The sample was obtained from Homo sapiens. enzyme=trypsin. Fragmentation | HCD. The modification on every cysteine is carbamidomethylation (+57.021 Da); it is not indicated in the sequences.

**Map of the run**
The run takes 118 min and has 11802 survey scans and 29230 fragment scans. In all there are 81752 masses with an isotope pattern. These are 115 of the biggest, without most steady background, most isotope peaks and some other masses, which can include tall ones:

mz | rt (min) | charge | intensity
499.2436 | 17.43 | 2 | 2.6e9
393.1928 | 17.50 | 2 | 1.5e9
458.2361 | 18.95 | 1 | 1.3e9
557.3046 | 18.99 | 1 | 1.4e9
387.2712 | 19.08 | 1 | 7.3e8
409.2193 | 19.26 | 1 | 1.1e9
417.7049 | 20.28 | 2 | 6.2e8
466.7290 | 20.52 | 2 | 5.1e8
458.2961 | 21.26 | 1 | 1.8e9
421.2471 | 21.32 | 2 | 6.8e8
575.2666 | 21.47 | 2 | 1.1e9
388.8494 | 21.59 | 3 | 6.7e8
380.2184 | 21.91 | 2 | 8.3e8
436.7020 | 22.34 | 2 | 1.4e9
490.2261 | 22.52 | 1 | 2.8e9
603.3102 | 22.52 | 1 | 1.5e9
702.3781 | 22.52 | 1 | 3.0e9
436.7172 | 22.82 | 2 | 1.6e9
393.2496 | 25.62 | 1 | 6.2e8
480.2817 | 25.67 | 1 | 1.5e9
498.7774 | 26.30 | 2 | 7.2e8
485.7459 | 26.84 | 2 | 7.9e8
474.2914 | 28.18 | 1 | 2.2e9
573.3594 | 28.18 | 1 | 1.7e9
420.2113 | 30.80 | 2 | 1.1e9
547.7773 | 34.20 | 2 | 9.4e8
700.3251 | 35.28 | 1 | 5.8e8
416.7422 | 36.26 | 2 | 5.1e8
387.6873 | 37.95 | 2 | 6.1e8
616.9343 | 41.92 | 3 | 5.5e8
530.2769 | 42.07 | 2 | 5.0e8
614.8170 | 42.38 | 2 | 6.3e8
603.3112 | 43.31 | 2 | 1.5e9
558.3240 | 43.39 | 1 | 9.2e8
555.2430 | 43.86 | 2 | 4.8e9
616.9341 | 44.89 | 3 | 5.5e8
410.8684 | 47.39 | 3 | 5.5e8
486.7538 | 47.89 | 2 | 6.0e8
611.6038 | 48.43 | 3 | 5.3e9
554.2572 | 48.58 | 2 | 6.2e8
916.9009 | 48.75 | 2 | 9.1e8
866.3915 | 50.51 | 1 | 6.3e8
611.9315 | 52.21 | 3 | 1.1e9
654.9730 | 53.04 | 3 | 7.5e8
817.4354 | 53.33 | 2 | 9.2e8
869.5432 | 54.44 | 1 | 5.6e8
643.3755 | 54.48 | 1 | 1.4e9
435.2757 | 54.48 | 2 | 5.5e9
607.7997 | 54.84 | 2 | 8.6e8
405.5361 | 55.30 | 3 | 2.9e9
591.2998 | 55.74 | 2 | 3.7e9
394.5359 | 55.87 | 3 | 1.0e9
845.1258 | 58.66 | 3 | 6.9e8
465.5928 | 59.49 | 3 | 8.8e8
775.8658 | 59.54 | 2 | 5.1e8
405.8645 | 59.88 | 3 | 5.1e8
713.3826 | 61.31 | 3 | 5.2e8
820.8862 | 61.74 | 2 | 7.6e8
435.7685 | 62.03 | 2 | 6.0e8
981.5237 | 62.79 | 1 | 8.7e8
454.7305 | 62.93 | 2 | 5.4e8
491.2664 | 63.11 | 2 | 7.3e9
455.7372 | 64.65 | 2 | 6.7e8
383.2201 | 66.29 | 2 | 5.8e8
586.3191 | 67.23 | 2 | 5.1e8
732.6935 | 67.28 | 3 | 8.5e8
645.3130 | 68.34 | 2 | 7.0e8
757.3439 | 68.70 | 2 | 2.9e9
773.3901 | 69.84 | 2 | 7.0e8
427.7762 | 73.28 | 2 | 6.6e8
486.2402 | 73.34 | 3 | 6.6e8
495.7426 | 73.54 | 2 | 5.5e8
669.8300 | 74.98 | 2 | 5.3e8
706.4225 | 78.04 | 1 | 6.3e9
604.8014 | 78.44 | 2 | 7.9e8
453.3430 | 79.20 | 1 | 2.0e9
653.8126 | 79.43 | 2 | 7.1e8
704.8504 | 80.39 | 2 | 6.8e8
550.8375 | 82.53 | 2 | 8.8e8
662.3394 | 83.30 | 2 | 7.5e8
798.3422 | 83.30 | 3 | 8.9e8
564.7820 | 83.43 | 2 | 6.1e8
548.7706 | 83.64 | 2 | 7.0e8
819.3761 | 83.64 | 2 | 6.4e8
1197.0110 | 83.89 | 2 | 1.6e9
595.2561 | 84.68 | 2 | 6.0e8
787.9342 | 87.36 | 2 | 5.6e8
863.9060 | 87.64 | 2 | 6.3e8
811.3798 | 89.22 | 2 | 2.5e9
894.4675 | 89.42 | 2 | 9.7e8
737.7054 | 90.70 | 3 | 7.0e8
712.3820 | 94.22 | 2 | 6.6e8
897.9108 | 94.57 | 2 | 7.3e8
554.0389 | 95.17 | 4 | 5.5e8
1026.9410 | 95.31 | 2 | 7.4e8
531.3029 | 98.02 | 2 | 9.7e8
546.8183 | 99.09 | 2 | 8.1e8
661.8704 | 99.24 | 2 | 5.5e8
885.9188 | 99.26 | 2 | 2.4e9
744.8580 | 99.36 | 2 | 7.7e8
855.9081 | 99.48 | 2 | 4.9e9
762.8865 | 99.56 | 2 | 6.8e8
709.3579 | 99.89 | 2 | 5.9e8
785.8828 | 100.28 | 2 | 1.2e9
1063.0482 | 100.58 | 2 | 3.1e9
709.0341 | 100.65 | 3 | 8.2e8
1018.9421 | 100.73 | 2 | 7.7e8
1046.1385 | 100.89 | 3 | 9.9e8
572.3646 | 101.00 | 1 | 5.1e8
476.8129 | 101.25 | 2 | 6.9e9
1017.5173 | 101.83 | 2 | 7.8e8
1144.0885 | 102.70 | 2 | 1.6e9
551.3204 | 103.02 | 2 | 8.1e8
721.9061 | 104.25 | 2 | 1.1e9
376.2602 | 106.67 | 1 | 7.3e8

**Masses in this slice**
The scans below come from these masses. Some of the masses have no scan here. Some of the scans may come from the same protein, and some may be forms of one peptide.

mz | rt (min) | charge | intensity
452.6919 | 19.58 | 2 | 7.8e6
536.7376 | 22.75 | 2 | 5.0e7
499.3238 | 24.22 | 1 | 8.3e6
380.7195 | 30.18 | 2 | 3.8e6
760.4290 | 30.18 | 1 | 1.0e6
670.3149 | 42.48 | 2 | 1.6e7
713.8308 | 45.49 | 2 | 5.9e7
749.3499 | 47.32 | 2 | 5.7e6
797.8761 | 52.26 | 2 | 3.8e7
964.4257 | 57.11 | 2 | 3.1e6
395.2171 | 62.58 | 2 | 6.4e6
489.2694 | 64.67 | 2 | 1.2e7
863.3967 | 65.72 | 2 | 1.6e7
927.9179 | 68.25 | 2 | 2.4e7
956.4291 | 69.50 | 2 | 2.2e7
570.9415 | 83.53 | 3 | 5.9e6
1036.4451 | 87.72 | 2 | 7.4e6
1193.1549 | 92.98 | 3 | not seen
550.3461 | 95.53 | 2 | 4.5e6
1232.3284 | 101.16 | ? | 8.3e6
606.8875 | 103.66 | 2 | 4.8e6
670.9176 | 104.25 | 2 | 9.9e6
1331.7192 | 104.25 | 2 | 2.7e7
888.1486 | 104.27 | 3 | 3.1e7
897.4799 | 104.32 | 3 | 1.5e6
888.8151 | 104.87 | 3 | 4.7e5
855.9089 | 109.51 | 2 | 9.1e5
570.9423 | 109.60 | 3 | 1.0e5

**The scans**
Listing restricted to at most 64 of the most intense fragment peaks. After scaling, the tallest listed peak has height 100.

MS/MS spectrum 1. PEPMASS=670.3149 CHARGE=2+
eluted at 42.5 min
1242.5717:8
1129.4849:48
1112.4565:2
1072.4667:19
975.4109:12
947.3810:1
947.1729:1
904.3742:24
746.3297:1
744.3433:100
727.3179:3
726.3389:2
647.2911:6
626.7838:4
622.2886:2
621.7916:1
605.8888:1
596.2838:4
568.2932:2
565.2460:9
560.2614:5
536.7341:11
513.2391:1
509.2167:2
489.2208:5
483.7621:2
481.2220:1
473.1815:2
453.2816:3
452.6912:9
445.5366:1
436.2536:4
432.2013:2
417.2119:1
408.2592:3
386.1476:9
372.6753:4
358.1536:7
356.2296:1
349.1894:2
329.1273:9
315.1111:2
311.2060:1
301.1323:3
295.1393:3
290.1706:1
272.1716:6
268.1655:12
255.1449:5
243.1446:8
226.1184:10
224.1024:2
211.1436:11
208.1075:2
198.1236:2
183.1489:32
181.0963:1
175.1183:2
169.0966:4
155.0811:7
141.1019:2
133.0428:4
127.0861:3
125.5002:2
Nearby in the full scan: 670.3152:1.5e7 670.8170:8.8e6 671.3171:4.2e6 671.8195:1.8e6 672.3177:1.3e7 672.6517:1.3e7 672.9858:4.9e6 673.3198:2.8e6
ID: PLGPACPSAGCPR 99%
Assigned peaks: 127.0861: internal-GP-CO, 133.0428: imm C(cam), 141.1019: internal-PA-CO, 155.0811: internal-GP, 169.0966: internal-PA, 175.1183: y1+, 183.1489: a2+, 211.1436: b2+, 226.1184: internal-GPA, 255.1449: y2-NH3+, 268.1655: b3+, 272.1716: y2+, 315.1111: internal-GCP, 329.1273: internal-PAC, 372.6753: y7++, 386.1476: internal-GPAC, 408.2592: a5+, 432.2013: y3+, 436.2536: b5+, 452.6912: y8++, 473.1815: internal-PSAGC, 489.2208: y4+, 536.7341: y10++, 560.2614: y5+, 565.2460: y11++, 568.2932: a6+, 596.2838: b6+, 621.7916: y12++, 647.2911: y6+, 726.3389: y7-H2O+, 727.3179: y7-NH3+, 744.3433: y7+, 904.3742: y8+, 975.4109: y9+, 1072.4667: y10+, 1112.4565: y11-NH3+, 1129.4849: y11+, 1242.5717: y12+

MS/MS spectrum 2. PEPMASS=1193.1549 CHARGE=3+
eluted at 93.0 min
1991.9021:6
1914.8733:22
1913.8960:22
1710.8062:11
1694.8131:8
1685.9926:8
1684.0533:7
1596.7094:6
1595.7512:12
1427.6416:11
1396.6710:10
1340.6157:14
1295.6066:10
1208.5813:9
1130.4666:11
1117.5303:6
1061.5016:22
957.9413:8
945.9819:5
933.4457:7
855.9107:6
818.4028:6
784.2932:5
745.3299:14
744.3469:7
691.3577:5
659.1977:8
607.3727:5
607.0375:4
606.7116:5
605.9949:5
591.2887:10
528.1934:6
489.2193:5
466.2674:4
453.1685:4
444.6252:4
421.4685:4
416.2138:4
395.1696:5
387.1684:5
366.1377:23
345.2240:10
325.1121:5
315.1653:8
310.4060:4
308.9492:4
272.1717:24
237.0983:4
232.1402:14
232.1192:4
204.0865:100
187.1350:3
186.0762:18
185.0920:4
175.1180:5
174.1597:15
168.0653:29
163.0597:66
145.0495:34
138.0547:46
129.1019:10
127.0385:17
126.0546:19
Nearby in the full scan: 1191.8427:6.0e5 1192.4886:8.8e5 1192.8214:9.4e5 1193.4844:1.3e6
ID: SN(+1864.63)LTSFGADQVMDLGR at M+2 90%
Assigned peaks: 138.0547: oxonium HexNAc fragment, 168.0653: oxonium HexNAc-2H2O, 175.1180: y1+, 186.0762: oxonium HexNAc-H2O, 204.0865: oxonium HexNAc, 232.1402: y2+, 315.1653: b3+, 345.2240: y3+, 366.1377: oxonium HexHexNAc, 416.2138: b4+, 528.1934: oxonium Hex2HexNAc, 591.2887: y5+, 855.9107: Y0++, 933.4457: y8+, 1061.5016: y10+, 1208.5813: y11+, 1295.6066: y12+, 1396.6710: y13+, 1710.8062: Y0+, 1913.8960: Y1+

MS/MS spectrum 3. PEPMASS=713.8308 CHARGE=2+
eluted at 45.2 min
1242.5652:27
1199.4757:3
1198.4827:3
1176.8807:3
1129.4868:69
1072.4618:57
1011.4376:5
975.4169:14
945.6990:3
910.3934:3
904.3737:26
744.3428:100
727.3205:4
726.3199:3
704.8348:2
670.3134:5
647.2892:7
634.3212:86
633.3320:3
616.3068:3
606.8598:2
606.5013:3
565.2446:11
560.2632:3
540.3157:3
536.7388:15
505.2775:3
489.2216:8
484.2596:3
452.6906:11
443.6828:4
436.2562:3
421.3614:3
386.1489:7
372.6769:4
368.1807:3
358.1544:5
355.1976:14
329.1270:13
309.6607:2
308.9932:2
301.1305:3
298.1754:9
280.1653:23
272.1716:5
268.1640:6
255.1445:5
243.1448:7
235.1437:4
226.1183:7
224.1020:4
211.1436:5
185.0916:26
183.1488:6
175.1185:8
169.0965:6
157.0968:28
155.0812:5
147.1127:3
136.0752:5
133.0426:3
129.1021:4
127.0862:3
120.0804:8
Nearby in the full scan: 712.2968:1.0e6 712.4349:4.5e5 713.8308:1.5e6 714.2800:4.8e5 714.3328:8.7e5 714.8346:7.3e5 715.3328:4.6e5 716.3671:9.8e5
Compared with scan 1, the neutral mass is about 87.03 Da heavier. The peaks in common include that scan's y8+, y8++, y9+, y10+, y10++, y11+, y11++ and y12+. Moved by the same mass: that scan's b2+ to 298.1754 (b3+ here), b3+ to 355.1976 (b4+ here).
ID: SPLGPACPSAGCPR 99%
Assigned peaks: 127.0862: internal-GP-CO, 133.0426: imm C(cam), 155.0812: internal-GP, 157.0968: a2+, 169.0965: internal-PA, 175.1185: y1+, 183.1488: internal-PL-CO, 185.0916: b2+, 211.1436: internal-PL, 226.1183: internal-GPA, 255.1445: y2-NH3+, 268.1640: internal-PLG, 272.1716: y2+, 280.1653: b3-H2O+, 298.1754: b3+, 329.1270: internal-PAC, 355.1976: b4+, 372.6769: y7++, 386.1489: internal-GPAC, 436.2562: internal-PLGPA, 443.6828: y8-H2O++, 452.6906: y8++, 489.2216: y4+, 505.2775: b6-H2O+, 536.7388: y10++, 560.2632: y5+, 565.2446: y11++, 647.2892: y6+, 670.3134: y13++, 704.8348: precursor-H2O++, 727.3205: y7-NH3+, 744.3428: y7+, 904.3737: y8+, 975.4169: y9+, 1072.4618: y10+, 1129.4868: y11+, 1242.5652: y12+

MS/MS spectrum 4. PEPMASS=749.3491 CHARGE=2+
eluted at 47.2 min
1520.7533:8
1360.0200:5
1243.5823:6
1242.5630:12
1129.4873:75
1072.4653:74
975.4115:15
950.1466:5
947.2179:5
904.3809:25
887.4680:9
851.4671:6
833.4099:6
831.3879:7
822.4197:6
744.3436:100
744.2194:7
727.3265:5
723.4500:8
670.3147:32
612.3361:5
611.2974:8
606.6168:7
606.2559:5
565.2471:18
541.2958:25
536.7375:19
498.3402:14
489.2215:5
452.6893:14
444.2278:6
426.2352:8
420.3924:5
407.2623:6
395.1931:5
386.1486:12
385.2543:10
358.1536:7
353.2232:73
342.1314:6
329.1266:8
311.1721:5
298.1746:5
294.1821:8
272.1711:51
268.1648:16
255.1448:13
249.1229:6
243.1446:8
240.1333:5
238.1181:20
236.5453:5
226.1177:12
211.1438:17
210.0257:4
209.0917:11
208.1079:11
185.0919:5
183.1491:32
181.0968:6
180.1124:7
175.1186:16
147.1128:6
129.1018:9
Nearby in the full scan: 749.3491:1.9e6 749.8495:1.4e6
Against scan 3, this peptide measures about 71.04 Da heavier. Shared peaks include scan 3's y8++, y9+, y10+, y10++, y11+, y11++, y12+ and y13++. Moved by the same mass: that scan's b4+ to 426.2352 (b5+ here).
ID: ASPLGPACPSAGCPR 99%
Assigned peaks: 175.1186: y1+, 183.1491: internal-PL-CO, 185.0919: internal-SP, 211.1438: internal-PL, 226.1177: internal-GPA, 238.1181: b3-H2O+, 255.1448: y2-NH3+, 268.1648: internal-PLG, 272.1711: y2+, 298.1746: internal-SPL, 329.1266: internal-PAC, 386.1486: internal-GPAC, 426.2352: b5+, 452.6893: y8++, 489.2215: y4+, 536.7375: y10++, 565.2471: y11++, 670.3147: y13++, 744.3436: y7+, 904.3809: y8+, 975.4115: y9+, 1072.4653: y10+, 1129.4873: y11+, 1242.5630: y12+

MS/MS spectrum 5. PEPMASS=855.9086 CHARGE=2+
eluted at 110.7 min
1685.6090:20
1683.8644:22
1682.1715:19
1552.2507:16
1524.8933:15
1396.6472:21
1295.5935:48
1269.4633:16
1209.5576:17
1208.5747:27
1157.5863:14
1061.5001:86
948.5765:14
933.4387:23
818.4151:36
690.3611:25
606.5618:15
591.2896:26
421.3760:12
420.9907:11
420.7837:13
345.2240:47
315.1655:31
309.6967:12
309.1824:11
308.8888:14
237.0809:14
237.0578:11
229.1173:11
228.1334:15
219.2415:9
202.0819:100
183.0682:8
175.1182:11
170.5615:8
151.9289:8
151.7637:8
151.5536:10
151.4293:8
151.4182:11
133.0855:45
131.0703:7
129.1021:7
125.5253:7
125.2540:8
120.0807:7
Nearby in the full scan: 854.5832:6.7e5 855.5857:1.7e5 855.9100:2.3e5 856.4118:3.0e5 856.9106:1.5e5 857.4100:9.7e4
ID: SNLTSFGADQVMDLGR 99%
Assigned peaks: 120.0807: imm F, 175.1182: y1+, 202.0819: b2+, 228.1334: internal-NL, 229.1173: internal-DL, 315.1655: b3+, 345.2240: y3+, 591.2896: y5+, 690.3611: y6+, 818.4151: y7+, 933.4387: y8+, 1061.5001: y10+, 1208.5747: y11+, 1295.5935: y12+, 1396.6472: y13+

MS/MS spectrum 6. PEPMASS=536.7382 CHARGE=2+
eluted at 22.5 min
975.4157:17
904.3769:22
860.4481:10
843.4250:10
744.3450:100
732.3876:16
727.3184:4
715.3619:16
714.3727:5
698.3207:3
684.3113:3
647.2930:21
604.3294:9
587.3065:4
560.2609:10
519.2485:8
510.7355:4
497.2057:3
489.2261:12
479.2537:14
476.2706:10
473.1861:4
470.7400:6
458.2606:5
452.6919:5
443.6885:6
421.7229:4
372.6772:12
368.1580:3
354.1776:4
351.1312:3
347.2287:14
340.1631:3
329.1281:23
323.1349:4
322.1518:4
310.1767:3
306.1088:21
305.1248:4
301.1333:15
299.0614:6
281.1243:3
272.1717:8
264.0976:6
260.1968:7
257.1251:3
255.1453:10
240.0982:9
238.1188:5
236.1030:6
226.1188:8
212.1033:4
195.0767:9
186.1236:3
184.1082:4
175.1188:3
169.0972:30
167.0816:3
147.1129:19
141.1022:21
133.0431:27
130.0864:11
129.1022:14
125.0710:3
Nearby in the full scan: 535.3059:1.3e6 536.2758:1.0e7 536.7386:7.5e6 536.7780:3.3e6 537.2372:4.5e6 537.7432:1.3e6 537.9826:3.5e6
Relative to scan 1, this peptide measures about 267.15 Da lighter. The peaks in common include that scan's y4+, y5+, y6+, y7+, y7++, y8+, y8++ and y9+. Moved by the same mass: scan 1's b5+ to 169.0972 (b2+ here), b6+ to 329.1281 (b3+ here).
ID: PACPSAGCPR 99%
Assigned peaks: 133.0431: imm C(cam), 141.1022: a2+, 169.0972: b2+, 175.1188: y1+, 255.1453: y2-NH3+, 272.1717: y2+, 301.1333: a3+, 329.1281: b3+, 372.6772: y7++, 443.6885: y8-H2O++, 452.6919: y8++, 489.2261: y4+, 560.2609: y5+, 647.2930: y6+, 727.3184: y7-NH3+, 744.3450: y7+, 904.3769: y8+, 975.4157: y9+

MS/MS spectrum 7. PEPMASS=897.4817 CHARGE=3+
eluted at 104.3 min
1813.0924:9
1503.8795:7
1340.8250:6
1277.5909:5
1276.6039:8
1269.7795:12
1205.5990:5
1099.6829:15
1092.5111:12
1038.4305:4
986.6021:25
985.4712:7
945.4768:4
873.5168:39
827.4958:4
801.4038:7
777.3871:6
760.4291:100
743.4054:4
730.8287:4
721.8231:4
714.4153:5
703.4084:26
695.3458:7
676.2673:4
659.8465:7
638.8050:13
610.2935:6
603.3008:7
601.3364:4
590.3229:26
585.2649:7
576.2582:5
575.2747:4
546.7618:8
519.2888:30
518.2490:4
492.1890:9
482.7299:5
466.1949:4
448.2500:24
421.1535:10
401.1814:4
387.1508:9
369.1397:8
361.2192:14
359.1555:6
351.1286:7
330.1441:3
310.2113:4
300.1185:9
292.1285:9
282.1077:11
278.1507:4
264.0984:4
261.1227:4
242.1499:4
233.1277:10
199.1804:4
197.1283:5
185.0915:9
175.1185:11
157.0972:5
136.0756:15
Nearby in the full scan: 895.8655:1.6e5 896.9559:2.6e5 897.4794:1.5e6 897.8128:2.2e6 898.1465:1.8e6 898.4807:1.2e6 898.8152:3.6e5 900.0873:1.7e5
ID: (+27.99)-SSPSPYCAPVLYAGLLLLGLAASSVR 65% or S(+27.99)SPSPYCAPVLYAGLLLLGLAASSVR 10% or SS(+27.99)PSPYCAPVLYAGLLLLGLAASSVR 10%
Assigned peaks for the first candidate: 136.0756: imm Y, 157.0972: internal-SP-CO, 175.1185: y1+, 185.0915: internal-SP, 197.1283: internal-PV, 233.1277: internal-PY-CO, 242.1499: internal-AGL, 261.1227: internal-PY, 282.1077: b3-H2O+, 292.1285: internal-YAG, 300.1185: b3+, 310.2113: internal-PVL, 359.1555: a4+, 361.2192: y3+, 369.1397: b4-H2O+, 387.1508: b4+, 421.1535: internal-PYC, 448.2500: y4+, 466.1949: b5-H2O+, 492.1890: internal-PYCA, 519.2888: y5+, 590.3229: y6+, 601.3364: internal-PVLYAG, 703.4084: y7+, 743.4054: y8-NH3+, 760.4291: y8+, 873.5168: y9+, 986.6021: y10+, 1099.6829: y11+, 1269.7795: y13+, 1340.8250: y14+, 1503.8795: y15+, 1813.0924: y18+

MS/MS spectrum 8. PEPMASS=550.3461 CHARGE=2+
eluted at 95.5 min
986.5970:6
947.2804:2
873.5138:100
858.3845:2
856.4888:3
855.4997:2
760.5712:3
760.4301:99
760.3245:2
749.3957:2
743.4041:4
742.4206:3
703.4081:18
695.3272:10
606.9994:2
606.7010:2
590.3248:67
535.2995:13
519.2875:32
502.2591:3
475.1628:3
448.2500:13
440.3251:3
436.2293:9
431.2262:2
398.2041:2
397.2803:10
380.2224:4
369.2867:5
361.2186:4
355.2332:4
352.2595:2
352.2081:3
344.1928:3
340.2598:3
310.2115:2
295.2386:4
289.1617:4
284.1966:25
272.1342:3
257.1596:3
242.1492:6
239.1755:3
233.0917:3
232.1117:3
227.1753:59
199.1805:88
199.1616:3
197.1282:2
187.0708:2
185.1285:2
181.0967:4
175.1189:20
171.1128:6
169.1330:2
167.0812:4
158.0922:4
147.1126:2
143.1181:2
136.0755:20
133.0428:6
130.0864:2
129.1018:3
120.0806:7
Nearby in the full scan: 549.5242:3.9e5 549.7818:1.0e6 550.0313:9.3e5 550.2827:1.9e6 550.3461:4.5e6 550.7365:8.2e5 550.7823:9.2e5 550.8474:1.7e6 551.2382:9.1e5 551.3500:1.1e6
ID: LLLGLAASSVR 99%
Assigned peaks: 143.1181: internal-LG-CO, 158.0922: y1-NH3+, 171.1128: internal-LG, 175.1189: y1+, 185.1285: internal-LA, 199.1805: a2+, 227.1753: b2+, 242.1492: internal-GLA, 257.1596: y2-NH3+, 284.1966: internal-LLG, 340.2598: b3+, 344.1928: y3-NH3+, 352.2081: y7++, 355.2332: internal-LGLA, 361.2186: y3+, 369.2867: a4+, 397.2803: b4+, 431.2262: y4-NH3+, 448.2500: y4+, 502.2591: y5-NH3+, 519.2875: y5+, 590.3248: y6+, 703.4081: y7+, 742.4206: y8-H2O+, 743.4041: y8-NH3+, 760.4301: y8+, 855.4997: y9-H2O+, 856.4888: y9-NH3+, 873.5138: y9+, 986.5970: y10+

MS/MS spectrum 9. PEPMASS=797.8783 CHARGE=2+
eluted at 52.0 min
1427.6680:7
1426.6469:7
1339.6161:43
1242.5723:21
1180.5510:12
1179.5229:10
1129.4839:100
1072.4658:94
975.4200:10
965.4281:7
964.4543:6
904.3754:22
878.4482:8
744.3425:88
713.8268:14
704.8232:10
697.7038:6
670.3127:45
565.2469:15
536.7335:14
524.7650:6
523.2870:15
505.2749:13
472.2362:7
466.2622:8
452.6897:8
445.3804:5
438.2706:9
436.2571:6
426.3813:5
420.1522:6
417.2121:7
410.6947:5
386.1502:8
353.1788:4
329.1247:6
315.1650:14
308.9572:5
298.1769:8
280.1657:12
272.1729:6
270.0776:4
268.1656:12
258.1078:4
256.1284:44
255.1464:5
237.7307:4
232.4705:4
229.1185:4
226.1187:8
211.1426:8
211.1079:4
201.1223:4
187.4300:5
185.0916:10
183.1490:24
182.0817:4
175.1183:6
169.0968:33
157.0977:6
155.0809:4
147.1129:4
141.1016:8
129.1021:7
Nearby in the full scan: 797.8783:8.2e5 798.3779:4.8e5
Relative to scan 4, this peptide measures about 97.06 Da heavier. Shared peaks include scan 4's y8++, y9+, y10+, y10++, y11+, y11++, y12+ and y13++. Moved by the same mass: that scan's b5+ to 523.2870 (b6+ here).
ID: PASPLGPACPSAGCPR 99%
Assigned peaks: 141.1016: a2+, 155.0809: internal-GP, 157.0977: internal-SP-CO, 169.0968: b2+, 175.1183: y1+, 183.1490: internal-PL-CO, 185.0916: internal-SP, 211.1426: internal-PL, 226.1187: internal-GPA, 255.1464: y2-NH3+, 256.1284: b3+, 268.1656: internal-PLG, 272.1729: y2+, 280.1657: internal-SPL-H2O, 298.1769: internal-SPL, 329.1247: internal-PAC, 353.1788: b4+, 386.1502: internal-GPAC, 436.2571: internal-PLGPA, 438.2706: a5+, 452.6897: y8++, 466.2622: b5+, 505.2749: b6-H2O+, 523.2870: b6+, 536.7335: y10++, 565.2469: y11++, 670.3127: y13++, 704.8232: y14-H2O++, 713.8268: y14++, 744.3425: y7+, 904.3754: y8+, 975.4200: y9+, 1072.4658: y10+, 1129.4839: y11+, 1242.5723: y12+, 1339.6161: y13+, 1426.6469: y14+

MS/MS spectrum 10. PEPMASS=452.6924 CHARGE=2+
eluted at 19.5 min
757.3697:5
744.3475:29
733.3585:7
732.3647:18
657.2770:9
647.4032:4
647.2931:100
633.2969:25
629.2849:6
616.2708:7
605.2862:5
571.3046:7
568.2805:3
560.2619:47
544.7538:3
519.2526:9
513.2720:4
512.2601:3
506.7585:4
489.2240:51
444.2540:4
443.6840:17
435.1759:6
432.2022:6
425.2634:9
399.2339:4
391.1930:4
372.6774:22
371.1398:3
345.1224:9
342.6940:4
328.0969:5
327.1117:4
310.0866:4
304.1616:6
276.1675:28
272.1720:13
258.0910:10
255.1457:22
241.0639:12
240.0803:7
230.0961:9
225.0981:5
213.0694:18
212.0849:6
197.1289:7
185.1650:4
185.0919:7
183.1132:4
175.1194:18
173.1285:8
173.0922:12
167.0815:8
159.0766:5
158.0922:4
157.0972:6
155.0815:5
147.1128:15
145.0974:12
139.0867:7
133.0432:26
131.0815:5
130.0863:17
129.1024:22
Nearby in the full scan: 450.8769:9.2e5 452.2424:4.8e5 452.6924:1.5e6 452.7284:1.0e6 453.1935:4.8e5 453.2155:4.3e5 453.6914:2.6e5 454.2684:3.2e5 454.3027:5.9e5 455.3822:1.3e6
Against scan 6, the neutral mass is about 168.09 Da lighter. Recurring here: that scan's y1+, y2+, y4+, y5+, y6+, y7+ and y7++.
ID: CPSAGCPR 99%
Assigned peaks: 131.0815: internal-SA-CO, 133.0432: a1+, 157.0972: internal-PS-CO, 158.0922: y1-NH3+, 159.0766: internal-SA, 167.0815: internal-PS-H2O, 175.1194: y1+, 185.0919: internal-PS, 230.0961: a2+, 240.0803: b2-H2O+, 255.1457: y2-NH3+, 258.0910: b2+, 272.1720: y2+, 327.1117: b3-H2O+, 345.1224: b3+, 372.6774: y7++, 432.2022: y3+, 443.6840: precursor-H2O++, 489.2240: y4+, 560.2619: y5+, 629.2849: y6-H2O+, 647.2931: y6+, 744.3475: y7+

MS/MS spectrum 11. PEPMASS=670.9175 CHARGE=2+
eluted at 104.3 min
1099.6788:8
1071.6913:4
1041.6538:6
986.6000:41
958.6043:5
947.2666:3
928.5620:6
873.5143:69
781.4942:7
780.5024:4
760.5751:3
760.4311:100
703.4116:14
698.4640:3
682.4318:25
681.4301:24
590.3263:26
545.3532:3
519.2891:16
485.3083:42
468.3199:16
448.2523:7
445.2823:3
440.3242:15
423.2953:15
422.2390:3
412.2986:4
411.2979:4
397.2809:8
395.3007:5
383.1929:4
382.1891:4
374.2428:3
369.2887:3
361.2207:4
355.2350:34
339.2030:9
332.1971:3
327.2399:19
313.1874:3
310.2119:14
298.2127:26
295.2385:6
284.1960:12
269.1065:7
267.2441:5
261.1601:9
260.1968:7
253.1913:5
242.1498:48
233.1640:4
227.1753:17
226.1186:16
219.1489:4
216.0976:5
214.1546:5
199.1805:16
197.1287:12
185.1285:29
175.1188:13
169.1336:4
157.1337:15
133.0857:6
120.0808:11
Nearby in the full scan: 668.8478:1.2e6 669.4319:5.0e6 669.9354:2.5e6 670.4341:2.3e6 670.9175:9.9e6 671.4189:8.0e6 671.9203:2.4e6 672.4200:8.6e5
Against scan 8, the neutral mass is about 241.14 Da heavier. Recurring here: scan 8's y3+, y4+, y5+, y6+, y7+, y8+, y9+ and y10+. Shifted by that mass: that scan's b2+ to 468.3199 (b5+ here).
ID: AGLLLLGLAASSVR 99%
Assigned peaks: 157.1337: internal-LA-CO, 175.1188: y1+, 185.1285: internal-LA, 199.1805: internal-LL-CO, 214.1546: a3+, 227.1753: internal-LL, 242.1498: b3+, 284.1960: internal-GLL, 313.1874: internal-GLAA, 327.2399: a4+, 355.2350: b4+, 361.2207: y3+, 397.2809: internal-GLLL, 440.3242: a5+, 448.2523: y4+, 468.3199: b5+, 519.2891: y5+, 590.3263: y6+, 703.4116: y7+, 760.4311: y8+, 873.5143: y9+, 986.6000: y10+, 1099.6788: y11+

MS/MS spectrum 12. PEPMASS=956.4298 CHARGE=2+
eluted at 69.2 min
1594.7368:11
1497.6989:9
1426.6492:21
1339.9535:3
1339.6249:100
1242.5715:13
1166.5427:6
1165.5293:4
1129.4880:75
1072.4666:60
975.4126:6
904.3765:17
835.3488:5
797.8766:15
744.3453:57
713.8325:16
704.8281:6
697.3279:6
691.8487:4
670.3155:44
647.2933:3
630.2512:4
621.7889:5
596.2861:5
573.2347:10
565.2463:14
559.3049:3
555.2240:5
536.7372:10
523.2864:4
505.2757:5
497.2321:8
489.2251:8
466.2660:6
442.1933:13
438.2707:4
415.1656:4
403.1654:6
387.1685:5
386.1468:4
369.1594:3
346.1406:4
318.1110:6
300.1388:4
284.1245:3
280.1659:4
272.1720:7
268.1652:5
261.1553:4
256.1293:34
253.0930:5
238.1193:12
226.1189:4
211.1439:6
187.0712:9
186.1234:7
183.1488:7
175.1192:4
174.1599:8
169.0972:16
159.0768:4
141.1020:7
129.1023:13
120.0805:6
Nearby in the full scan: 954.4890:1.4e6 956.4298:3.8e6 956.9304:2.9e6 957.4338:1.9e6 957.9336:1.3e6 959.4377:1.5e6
Compared with scan 9, this peptide measures about 317.10 Da heavier. Shared peaks include that scan's y10++, y11+, y11++, y12+, y13+, y13++, y14+ and y14++. Moved by the same mass: scan 9's b3+ to 573.2347 (b6+ here).
ID: GEMPASPLGPACPSAGCPR 99%
Assigned peaks: 141.1020: internal-PA-CO, 159.0768: a2+, 169.0972: internal-PA, 175.1192: y1+, 183.1488: internal-PL-CO, 187.0712: b2+, 211.1439: internal-PL, 226.1189: internal-GPA, 238.1193: internal-PAS-H2O, 256.1293: internal-PAS, 268.1652: internal-PLG, 272.1720: y2+, 300.1388: internal-MPA, 318.1110: b3+, 386.1468: internal-GPAC, 387.1685: a4+, 415.1656: b4+, 466.2660: internal-PASPL, 489.2251: y4+, 523.2864: internal-PASPLG, 536.7372: y10++, 555.2240: b6-H2O+, 565.2463: y11++, 573.2347: b6+, 596.2861: internal-PLGPAC, 621.7889: y12++, 647.2933: y6+, 670.3155: y13++, 704.8281: y14-H2O++, 713.8325: y14++, 744.3453: y7+, 797.8766: y16++, 904.3765: y8+, 975.4126: y9+, 1072.4666: y10+, 1129.4880: y11+, 1242.5715: y12+, 1339.6249: y13+, 1426.6492: y14+, 1497.6989: y15+, 1594.7368: y16+

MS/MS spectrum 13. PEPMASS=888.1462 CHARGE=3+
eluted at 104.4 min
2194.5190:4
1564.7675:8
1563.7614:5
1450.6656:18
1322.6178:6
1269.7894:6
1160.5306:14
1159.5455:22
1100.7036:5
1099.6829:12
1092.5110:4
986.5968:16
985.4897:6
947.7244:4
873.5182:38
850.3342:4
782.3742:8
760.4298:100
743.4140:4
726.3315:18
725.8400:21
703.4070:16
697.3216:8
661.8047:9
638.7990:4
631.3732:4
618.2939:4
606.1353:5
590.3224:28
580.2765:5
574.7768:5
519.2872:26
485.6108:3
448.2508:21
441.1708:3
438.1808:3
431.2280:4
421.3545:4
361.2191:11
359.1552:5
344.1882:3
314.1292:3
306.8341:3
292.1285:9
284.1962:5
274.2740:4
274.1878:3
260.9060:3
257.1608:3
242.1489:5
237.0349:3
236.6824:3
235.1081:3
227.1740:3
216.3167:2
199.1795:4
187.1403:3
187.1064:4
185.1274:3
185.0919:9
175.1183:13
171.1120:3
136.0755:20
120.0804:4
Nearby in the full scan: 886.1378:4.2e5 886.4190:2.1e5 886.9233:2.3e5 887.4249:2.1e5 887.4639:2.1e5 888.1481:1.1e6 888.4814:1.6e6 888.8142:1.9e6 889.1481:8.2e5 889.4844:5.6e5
Compared with scan 11, this peptide measures about 1321.60 Da heavier. The two peak together, so the shorter may have broken off the longer in the ion source. Shared peaks include that scan's y4+, y5+, y6+, y7+, y8+, y9+, y10+ and y11+. Shifted by that mass: that scan's b3+ to 1563.7614 (b15+ here).
ID: SSPSPYCAPVLYAGLLLLGLAASSVR 99%
Assigned peaks: 136.0755: imm Y, 171.1120: internal-GL, 175.1183: y1+, 185.0919: internal-SP, 185.1274: internal-LA, 187.1064: internal-SV, 199.1795: internal-LL-CO, 227.1740: internal-LL, 235.1081: internal-YA, 242.1489: internal-AGL, 257.1608: y2-NH3+, 274.1878: y2+, 284.1962: internal-GLL, 292.1285: internal-YAG, 344.1882: y3-NH3+, 359.1552: b4+, 361.2191: y3+, 431.2280: y4-NH3+, 448.2508: y4+, 519.2872: y5+, 590.3224: y6+, 703.4070: y7+, 760.4298: y8+, 850.3342: b8+, 873.5182: y9+, 986.5968: y10+, 1099.6829: y11+, 1159.5455: b11+, 1269.7894: y13+, 1322.6178: b12+, 1450.6656: b14+, 1563.7614: b15+, 1564.7675: b15+ iso1

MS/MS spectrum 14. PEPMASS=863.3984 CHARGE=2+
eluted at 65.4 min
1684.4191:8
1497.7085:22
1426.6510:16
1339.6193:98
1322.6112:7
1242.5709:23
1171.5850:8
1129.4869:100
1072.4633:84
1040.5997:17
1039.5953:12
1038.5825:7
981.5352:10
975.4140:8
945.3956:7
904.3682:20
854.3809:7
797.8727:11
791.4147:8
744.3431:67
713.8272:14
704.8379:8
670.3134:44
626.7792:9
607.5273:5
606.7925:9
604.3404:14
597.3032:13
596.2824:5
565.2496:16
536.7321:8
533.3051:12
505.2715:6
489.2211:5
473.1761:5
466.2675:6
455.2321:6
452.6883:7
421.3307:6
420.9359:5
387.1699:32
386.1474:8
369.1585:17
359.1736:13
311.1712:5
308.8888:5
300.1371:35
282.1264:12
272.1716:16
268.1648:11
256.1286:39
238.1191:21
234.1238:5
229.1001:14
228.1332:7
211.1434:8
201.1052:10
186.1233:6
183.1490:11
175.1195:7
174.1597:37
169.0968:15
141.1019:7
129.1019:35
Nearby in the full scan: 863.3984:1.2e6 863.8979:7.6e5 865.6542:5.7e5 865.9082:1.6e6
Relative to scan 9, this peptide measures about 131.04 Da heavier. Recurring here: scan 9's y10++, y11+, y11++, y12+, y13+, y13++, y14+ and y14++. Moved by the same mass: scan 9's b2+ to 300.1371 (b3+ here), b3+ to 387.1699 (b4+ here), b5+ to 597.3032 (b6+ here).
ID: MPASPLGPACPSAGCPR 99%
Assigned peaks: 141.1019: internal-PA-CO, 169.0968: internal-PA, 175.1195: y1+, 183.1490: internal-PL-CO, 201.1052: a2+, 211.1434: internal-PL, 229.1001: b2+, 238.1191: internal-PAS-H2O, 256.1286: internal-PAS, 268.1648: internal-PLG, 272.1716: y2+, 282.1264: b3-H2O+, 300.1371: b3+, 359.1736: a4+, 369.1585: b4-H2O+, 386.1474: internal-GPAC, 387.1699: b4+, 452.6883: y8++, 466.2675: internal-PASPL, 473.1761: internal-PSAGC, 489.2211: y4+, 536.7321: y10++, 565.2496: y11++, 596.2824: internal-PLGPAC, 597.3032: b6+, 670.3134: y13++, 713.8272: y14++, 744.3431: y7+, 797.8727: y16++, 854.3809: precursor-H2O++, 904.3682: y8+, 975.4140: y9+, 1072.4633: y10+, 1129.4869: y11+, 1242.5709: y12+, 1322.6112: y13-NH3+, 1339.6193: y13+, 1426.6510: y14+, 1497.7085: y15+

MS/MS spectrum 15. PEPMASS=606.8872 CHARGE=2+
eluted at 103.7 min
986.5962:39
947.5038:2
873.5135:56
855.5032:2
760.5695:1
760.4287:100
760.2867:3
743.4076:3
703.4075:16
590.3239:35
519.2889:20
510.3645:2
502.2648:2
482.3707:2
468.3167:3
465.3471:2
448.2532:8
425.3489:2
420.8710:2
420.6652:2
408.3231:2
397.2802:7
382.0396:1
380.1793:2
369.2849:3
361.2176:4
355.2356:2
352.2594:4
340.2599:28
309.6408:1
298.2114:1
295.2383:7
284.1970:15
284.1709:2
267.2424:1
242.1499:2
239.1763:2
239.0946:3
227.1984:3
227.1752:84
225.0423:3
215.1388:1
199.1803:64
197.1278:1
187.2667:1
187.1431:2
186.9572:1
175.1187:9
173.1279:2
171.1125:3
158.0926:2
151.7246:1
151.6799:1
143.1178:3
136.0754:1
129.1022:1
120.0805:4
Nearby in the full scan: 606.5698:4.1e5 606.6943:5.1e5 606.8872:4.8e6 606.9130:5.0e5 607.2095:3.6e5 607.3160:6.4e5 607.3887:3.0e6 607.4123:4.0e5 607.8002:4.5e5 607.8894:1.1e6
Relative to scan 8, the neutral mass is about 113.08 Da heavier. Recurring here: that scan's y3+, y4+, y5+, y6+, y7+, y8+, y9+ and y10+. Shifted by that mass: that scan's b4+ to 510.3645 (b5+ here).
ID: LLLLGLAASSVR 99%
Assigned peaks: 143.1178: internal-LG-CO, 158.0926: y1-NH3+, 171.1125: internal-LG, 175.1187: y1+, 199.1803: a2+, 227.1752: b2+, 242.1499: internal-GLA, 284.1970: internal-LLG, 340.2599: b3+, 355.2356: internal-LGLA, 361.2176: y3+, 397.2802: internal-LLLG, 448.2532: y4+, 482.3707: a5+, 502.2648: y5-NH3+, 510.3645: b5+, 519.2889: y5+, 590.3239: y6+, 703.4075: y7+, 743.4076: y8-NH3+, 760.4287: y8+, 855.5032: y9-H2O+, 873.5135: y9+, 986.5962: y10+

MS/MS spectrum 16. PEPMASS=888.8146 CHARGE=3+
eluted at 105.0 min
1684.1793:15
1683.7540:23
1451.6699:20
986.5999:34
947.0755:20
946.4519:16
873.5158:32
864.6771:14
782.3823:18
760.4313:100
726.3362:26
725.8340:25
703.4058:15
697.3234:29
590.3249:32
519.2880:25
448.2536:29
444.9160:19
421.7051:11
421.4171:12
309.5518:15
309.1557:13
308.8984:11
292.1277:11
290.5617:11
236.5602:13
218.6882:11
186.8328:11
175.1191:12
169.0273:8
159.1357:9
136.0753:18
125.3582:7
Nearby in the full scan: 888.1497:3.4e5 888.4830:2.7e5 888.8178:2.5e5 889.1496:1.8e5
ID: SSPSPYCAPVLYAGLLLLGLAASSVR at M+2 90%
Assigned peaks: 136.0753: imm Y, 175.1191: y1+, 292.1277: internal-YAG, 448.2536: y4+, 519.2880: y5+, 590.3249: y6+, 703.4058: y7+, 760.4313: y8+, 873.5158: y9+, 986.5999: y10+

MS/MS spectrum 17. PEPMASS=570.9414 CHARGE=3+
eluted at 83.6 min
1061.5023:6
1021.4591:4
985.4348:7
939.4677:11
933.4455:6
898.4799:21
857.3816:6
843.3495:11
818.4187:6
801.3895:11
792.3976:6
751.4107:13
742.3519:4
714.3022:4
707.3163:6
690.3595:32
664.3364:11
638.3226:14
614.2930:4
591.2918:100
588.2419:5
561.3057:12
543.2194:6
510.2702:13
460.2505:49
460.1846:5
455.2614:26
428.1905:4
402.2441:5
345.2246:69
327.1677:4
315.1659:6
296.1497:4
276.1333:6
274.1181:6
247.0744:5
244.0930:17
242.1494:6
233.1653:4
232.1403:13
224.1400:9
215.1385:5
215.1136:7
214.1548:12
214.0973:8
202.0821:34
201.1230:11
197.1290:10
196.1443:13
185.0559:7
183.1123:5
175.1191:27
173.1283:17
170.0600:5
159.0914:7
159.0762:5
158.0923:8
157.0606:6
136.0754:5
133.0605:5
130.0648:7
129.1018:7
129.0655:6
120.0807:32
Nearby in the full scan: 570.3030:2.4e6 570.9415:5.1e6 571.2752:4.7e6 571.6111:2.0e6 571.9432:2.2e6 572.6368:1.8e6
The same neutral mass as scan 5, at another charge, but 27 min earlier. The peaks in common include that scan's b3+, y1+, y3+, y5+, y6+, y7+, y8+ and y10+.
ID: SNLTSFGADQVMDLGR 99%
Assigned peaks: 120.0807: imm F, 129.0655: internal-GA, 158.0923: y1-NH3+, 175.1191: y1+, 185.0559: b2-NH3+, 197.1290: internal-LT-H2O, 202.0821: b2+, 215.1136: y2-NH3+, 215.1385: internal-LT, 232.1403: y2+, 244.0930: internal-DQ, 247.0744: internal-MD, 276.1333: internal-FGA, 296.1497: y5++, 315.1659: b3+, 345.2246: y3+, 460.2505: y4+, 591.2918: y5+, 690.3595: y6+, 801.3895: y7-NH3+, 818.4187: y7+, 933.4455: y8+, 1021.4591: b10+, 1061.5023: y10+

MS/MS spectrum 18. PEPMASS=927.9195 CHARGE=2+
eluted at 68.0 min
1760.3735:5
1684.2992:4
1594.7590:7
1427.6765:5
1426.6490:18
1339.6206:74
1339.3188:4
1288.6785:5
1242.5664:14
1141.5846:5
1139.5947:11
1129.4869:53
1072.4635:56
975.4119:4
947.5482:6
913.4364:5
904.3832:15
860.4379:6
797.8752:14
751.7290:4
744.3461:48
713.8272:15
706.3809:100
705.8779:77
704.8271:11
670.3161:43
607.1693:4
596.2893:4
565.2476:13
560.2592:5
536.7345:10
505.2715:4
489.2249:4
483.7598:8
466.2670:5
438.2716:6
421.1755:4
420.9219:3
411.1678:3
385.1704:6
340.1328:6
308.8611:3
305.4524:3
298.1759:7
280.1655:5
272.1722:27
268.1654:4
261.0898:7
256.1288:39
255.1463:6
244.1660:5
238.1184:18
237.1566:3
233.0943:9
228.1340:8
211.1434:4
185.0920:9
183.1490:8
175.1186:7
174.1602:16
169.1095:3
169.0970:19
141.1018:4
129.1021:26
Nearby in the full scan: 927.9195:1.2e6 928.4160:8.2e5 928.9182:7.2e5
Compared with scan 12, the neutral mass is about 57.02 Da lighter. Shared peaks include scan 12's y11++, y12+, y13+, y13++, y14+, y14++, y16+ and y16++. Shifted by that mass: that scan's b3+ to 261.0898 (b2+ here).
ID: EMPASPLGPACPSAGCPR 99%
Assigned peaks: 141.1018: internal-PA-CO, 169.0970: internal-PA, 175.1186: y1+, 183.1490: internal-PL-CO, 185.0920: internal-SP, 211.1434: internal-PL, 233.0943: a2+, 238.1184: internal-PAS-H2O, 255.1463: y2-NH3+, 256.1288: internal-PAS, 261.0898: b2+, 268.1654: internal-PLG, 272.1722: y2+, 280.1655: internal-SPL-H2O, 298.1759: internal-SPL, 340.1328: b3-H2O+, 411.1678: b4-H2O+, 466.2670: internal-PASPL, 489.2249: y4+, 536.7345: y10++, 560.2592: y5+, 565.2476: y11++, 596.2893: internal-PLGPAC, 670.3161: y13++, 704.8271: y14-H2O++, 713.8272: y14++, 744.3461: y7+, 797.8752: y16++, 904.3832: y8+, 975.4119: y9+, 1072.4635: y10+, 1129.4869: y11+, 1242.5664: y12+, 1339.6206: y13+, 1426.6490: y14+, 1594.7590: y16+

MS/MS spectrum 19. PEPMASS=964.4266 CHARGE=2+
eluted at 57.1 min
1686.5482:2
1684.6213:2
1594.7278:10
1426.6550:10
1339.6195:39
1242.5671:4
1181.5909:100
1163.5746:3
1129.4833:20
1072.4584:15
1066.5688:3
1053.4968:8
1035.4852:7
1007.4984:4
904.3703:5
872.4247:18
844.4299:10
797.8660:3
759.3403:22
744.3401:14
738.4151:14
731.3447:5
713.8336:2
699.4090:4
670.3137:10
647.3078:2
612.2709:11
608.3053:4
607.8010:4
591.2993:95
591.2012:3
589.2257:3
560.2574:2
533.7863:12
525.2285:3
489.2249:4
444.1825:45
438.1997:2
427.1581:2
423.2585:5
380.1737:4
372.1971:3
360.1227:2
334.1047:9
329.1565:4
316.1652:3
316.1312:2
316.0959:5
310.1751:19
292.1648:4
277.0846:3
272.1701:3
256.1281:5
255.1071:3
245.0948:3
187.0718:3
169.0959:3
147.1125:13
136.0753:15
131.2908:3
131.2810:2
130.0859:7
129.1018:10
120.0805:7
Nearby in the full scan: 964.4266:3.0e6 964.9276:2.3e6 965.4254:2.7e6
Relative to scan 12, the neutral mass is about 15.99 Da heavier. Shared peaks include scan 12's y11+, y12+, y13+, y13++, y14+, y14++, y16+ and y16++. Moved by the same mass: scan 12's b3+ to 334.1047, b6+ to 589.2257.
ID: GEM(+15.99)PASPLGPACPSAGCPR 99%
Assigned peaks: 187.0718: b2+, 256.1281: internal-PAS, 272.1701: y2+, 316.0959: b3-H2O+, 316.1312: internal-M(+15.99)PA, 334.1047: b3+, 438.1997: b5-CH4SO+, 489.2249: y4+, 525.2285: b6-CH4SO+, 560.2574: y5+, 589.2257: b6+, 670.3137: y13++, 713.8336: y14++, 744.3401: y7+, 797.8660: y16++, 904.3703: y8+, 1072.4584: y10+, 1129.4833: y11+, 1242.5671: y12+, 1339.6195: y13+, 1426.6550: y14+, 1594.7278: y16+

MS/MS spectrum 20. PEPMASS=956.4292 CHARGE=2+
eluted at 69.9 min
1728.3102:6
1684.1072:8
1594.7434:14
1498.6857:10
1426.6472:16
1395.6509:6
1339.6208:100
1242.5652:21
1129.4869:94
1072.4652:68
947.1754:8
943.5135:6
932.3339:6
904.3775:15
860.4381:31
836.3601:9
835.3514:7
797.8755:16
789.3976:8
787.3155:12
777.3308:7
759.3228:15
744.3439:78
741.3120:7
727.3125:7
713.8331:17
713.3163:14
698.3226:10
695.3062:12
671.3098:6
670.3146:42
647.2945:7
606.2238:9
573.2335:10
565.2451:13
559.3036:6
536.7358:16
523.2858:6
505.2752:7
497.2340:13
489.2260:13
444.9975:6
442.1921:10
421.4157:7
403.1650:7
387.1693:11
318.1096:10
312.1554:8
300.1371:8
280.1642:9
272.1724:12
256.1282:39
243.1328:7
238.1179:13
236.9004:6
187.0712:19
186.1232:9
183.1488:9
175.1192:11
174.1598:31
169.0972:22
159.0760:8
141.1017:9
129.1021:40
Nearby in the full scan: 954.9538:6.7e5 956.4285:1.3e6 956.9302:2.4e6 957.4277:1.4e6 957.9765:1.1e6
The same precursor as scan 12. The peaks in common include that scan's y11++, y12+, y13+, y13++, y14+, y14++, y16+ and y16++.
ID: GEMPASPLGPACPSAGCPR 99%
Assigned peaks: 141.1017: internal-PA-CO, 159.0760: a2+, 169.0972: internal-PA, 175.1192: y1+, 187.0712: b2+, 238.1179: internal-PAS-H2O, 256.1282: internal-PAS, 272.1724: y2+, 300.1371: internal-MPA, 318.1096: b3+, 387.1693: internal-MPAS, 489.2260: y4+, 523.2858: internal-PASPLG, 536.7358: y10++, 565.2451: y11++, 573.2335: b6+, 647.2945: y6+, 670.3146: y13++, 713.8331: y14++, 727.3125: y7-NH3+, 744.3439: y7+, 797.8755: y16++, 904.3775: y8+, 1072.4652: y10+, 1129.4869: y11+, 1242.5652: y12+, 1339.6208: y13+, 1426.6472: y14+, 1594.7434: y16+

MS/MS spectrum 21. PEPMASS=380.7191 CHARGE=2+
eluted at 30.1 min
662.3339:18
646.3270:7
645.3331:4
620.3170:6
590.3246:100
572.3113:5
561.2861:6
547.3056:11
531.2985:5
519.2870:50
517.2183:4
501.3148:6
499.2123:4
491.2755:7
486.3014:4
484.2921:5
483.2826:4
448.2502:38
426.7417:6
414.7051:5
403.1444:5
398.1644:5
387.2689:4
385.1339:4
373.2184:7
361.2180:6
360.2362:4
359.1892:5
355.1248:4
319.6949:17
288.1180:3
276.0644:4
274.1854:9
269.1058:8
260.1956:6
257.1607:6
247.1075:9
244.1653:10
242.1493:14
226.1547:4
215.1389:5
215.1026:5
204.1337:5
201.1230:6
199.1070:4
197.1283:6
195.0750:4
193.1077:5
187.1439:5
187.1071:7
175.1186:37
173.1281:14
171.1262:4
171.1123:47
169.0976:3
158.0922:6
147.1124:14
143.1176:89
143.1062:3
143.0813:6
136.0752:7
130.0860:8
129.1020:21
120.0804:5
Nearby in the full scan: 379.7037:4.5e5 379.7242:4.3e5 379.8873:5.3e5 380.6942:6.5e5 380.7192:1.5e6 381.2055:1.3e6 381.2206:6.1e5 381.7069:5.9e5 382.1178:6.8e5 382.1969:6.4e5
Against scan 8, the neutral mass is about 339.25 Da lighter. Shared peaks include scan 8's y1+, y3+, y4+, y5+ and y6+.
ID: GLAASSVR 99%
Assigned peaks: 143.0813: internal-AA, 143.1176: a2+, 158.0922: y1-NH3+, 169.0976: internal-SV-H2O, 171.1123: b2+, 175.1186: y1+, 187.1071: internal-SV, 242.1493: b3+, 257.1607: y2-NH3+, 274.1854: y2+, 361.2180: y3+, 448.2502: y4+, 519.2870: y5+, 572.3113: y6-H2O+, 590.3246: y6+

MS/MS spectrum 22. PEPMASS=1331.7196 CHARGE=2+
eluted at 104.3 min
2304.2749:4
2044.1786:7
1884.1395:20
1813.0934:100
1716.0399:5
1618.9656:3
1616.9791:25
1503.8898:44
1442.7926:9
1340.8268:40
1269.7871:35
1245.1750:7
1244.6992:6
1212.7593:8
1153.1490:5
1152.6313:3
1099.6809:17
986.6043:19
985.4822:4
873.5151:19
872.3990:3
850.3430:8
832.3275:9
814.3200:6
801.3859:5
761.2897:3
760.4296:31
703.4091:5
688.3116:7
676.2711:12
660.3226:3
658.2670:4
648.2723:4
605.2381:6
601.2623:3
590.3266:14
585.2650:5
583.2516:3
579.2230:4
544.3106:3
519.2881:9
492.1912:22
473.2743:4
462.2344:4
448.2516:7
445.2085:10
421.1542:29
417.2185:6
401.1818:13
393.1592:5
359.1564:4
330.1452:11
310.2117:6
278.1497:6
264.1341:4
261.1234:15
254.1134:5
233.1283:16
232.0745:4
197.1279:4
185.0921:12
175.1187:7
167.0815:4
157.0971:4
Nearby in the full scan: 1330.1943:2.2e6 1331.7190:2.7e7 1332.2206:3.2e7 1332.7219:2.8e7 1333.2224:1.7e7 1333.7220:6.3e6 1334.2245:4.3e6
Same neutral mass as scan 13, at another charge and at about the same time. The peaks in common include scan 13's y5+, y6+, y7+, y8+, y9+, y10+, y11+ and y13+.
ID: SSPSPYCAPVLYAGLLLLGLAASSVR 99%
Assigned peaks: 157.0971: internal-SP-CO, 167.0815: internal-SP-H2O, 175.1187: y1+, 185.0921: internal-SP, 197.1279: internal-PV, 232.0745: internal-CA, 233.1283: internal-PY-CO, 254.1134: b3-H2O+, 261.1234: internal-PY, 310.2117: internal-PVL, 359.1564: b4+, 421.1542: internal-PYC, 445.2085: internal-PSPY, 448.2516: y4+, 473.2743: internal-PVLY, 492.1912: internal-PYCA, 519.2881: y5+, 544.3106: internal-PVLYA, 590.3266: y6+, 601.2623: b6-H2O+, 605.2381: internal-PSPYC, 676.2711: internal-PSPYCA, 688.3116: internal-PYCAPV, 703.4091: y7+, 760.4296: y8+, 761.2897: b7-H2O+, 832.3275: b8-H2O+, 850.3430: b8+, 873.5151: y9+, 986.6043: y10+, 1099.6809: y11+, 1212.7593: y12+, 1269.7871: y13+, 1340.8268: y14+, 1503.8898: y15+, 1616.9791: y16+, 1716.0399: y17+, 1813.0934: y18+, 1884.1395: y19+, 2044.1786: y20+, 2304.2749: y22+

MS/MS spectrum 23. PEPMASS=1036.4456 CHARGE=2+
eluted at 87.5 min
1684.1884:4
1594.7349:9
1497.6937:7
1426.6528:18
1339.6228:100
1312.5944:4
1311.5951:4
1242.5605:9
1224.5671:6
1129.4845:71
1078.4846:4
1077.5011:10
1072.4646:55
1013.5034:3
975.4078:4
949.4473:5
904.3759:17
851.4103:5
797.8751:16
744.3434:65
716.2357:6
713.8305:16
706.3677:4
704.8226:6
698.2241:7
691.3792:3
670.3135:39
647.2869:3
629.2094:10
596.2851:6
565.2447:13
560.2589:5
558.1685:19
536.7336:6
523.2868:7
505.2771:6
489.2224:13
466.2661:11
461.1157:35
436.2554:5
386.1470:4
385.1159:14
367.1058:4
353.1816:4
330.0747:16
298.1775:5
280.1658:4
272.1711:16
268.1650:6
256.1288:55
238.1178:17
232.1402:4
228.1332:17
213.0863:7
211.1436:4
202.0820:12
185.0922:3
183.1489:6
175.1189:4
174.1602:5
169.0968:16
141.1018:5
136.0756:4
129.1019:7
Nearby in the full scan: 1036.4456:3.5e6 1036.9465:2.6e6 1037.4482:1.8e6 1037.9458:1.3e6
Relative to scan 12, the neutral mass is about 160.03 Da heavier. The peaks in common include scan 12's y12+, y13+, y13++, y14+, y14++, y15+, y16+ and y16++.
ID: CGEMPASPLGPACPSAGCPR 99%
Assigned peaks: 141.1018: internal-PA-CO, 169.0968: internal-PA, 175.1189: y1+, 183.1489: internal-PL-CO, 185.0922: internal-SP, 211.1436: internal-PL, 238.1178: internal-PAS-H2O, 256.1288: internal-PAS, 268.1650: internal-PLG, 272.1711: y2+, 280.1658: internal-SPL-H2O, 298.1775: internal-SPL, 353.1816: internal-PASP, 386.1470: internal-GPAC, 436.2554: internal-PLGPA, 466.2661: internal-PASPL, 489.2224: y4+, 523.2868: internal-PASPLG, 536.7336: y10++, 560.2589: y5+, 565.2447: y11++, 596.2851: internal-PLGPAC, 647.2869: y6+, 670.3135: y13++, 704.8226: y14-H2O++, 713.8305: y14++, 744.3434: y7+, 797.8751: y16++, 904.3759: y8+, 975.4078: y9+, 1072.4646: y10+, 1129.4845: y11+, 1224.5671: y12-H2O+, 1242.5605: y12+, 1339.6228: y13+, 1426.6528: y14+, 1497.6937: y15+, 1594.7349: y16+

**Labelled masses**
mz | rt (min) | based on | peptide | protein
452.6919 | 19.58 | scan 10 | CPSAGCPR | SLC15A3
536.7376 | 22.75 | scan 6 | PACPSAGCPR | SLC15A3
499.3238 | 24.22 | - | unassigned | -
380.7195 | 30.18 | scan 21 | GLAASSVR | SLC15A3
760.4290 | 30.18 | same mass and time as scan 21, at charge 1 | GLAASSVR | SLC15A3
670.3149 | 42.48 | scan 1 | PLGPACPSAGCPR | SLC15A3
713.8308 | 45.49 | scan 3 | SPLGPACPSAGCPR | SLC15A3
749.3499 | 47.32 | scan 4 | ASPLGPACPSAGCPR | SLC15A3
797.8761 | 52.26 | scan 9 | PASPLGPACPSAGCPR | SLC15A3
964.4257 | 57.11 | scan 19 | GEM(+15.99)PASPLGPACPSAGCPR | SLC15A3
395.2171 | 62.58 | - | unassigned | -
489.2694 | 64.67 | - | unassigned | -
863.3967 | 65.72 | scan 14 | MPASPLGPACPSAGCPR | SLC15A3
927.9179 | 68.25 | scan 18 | EMPASPLGPACPSAGCPR | SLC15A3
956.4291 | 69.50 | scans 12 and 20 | GEMPASPLGPACPSAGCPR | SLC15A3
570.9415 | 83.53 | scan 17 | SNLTSFGADQVMDLGR | SLC15A3
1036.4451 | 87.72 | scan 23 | CGEMPASPLGPACPSAGCPR | SLC15A3
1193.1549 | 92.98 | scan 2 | SN(+1864.63)LTSFGADQVMDLGR at M+2 | SLC15A3
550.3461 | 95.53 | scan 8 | LLLGLAASSVR | SLC15A3
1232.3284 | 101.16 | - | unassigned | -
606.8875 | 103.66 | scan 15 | LLLLGLAASSVR | SLC15A3
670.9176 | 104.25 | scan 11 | AGLLLLGLAASSVR | SLC15A3
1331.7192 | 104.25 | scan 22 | SSPSPYCAPVLYAGLLLLGLAASSVR | SLC15A3
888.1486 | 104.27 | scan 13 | SSPSPYCAPVLYAGLLLLGLAASSVR | SLC15A3
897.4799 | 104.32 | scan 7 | (+27.99)-SSPSPYCAPVLYAGLLLLGLAASSVR (site uncertain) | SLC15A3
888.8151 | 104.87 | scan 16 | SSPSPYCAPVLYAGLLLLGLAASSVR at M+2 | SLC15A3
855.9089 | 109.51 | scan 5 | SNLTSFGADQVMDLGR | SLC15A3
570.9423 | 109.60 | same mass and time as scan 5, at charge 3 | SNLTSFGADQVMDLGR | SLC15A3

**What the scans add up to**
- Scans 1, 2, 3, 4, 5, 6, 7, 8, 9, 10, 11, 12, 13, 14, 15, 16, 17, 18, 19, 20, 21, 22 and 23: 16 peptides of Solute carrier family 15 member 3 (SLC15A3, Q8IY34). These scans cover residues 131-192 of its 581 residues.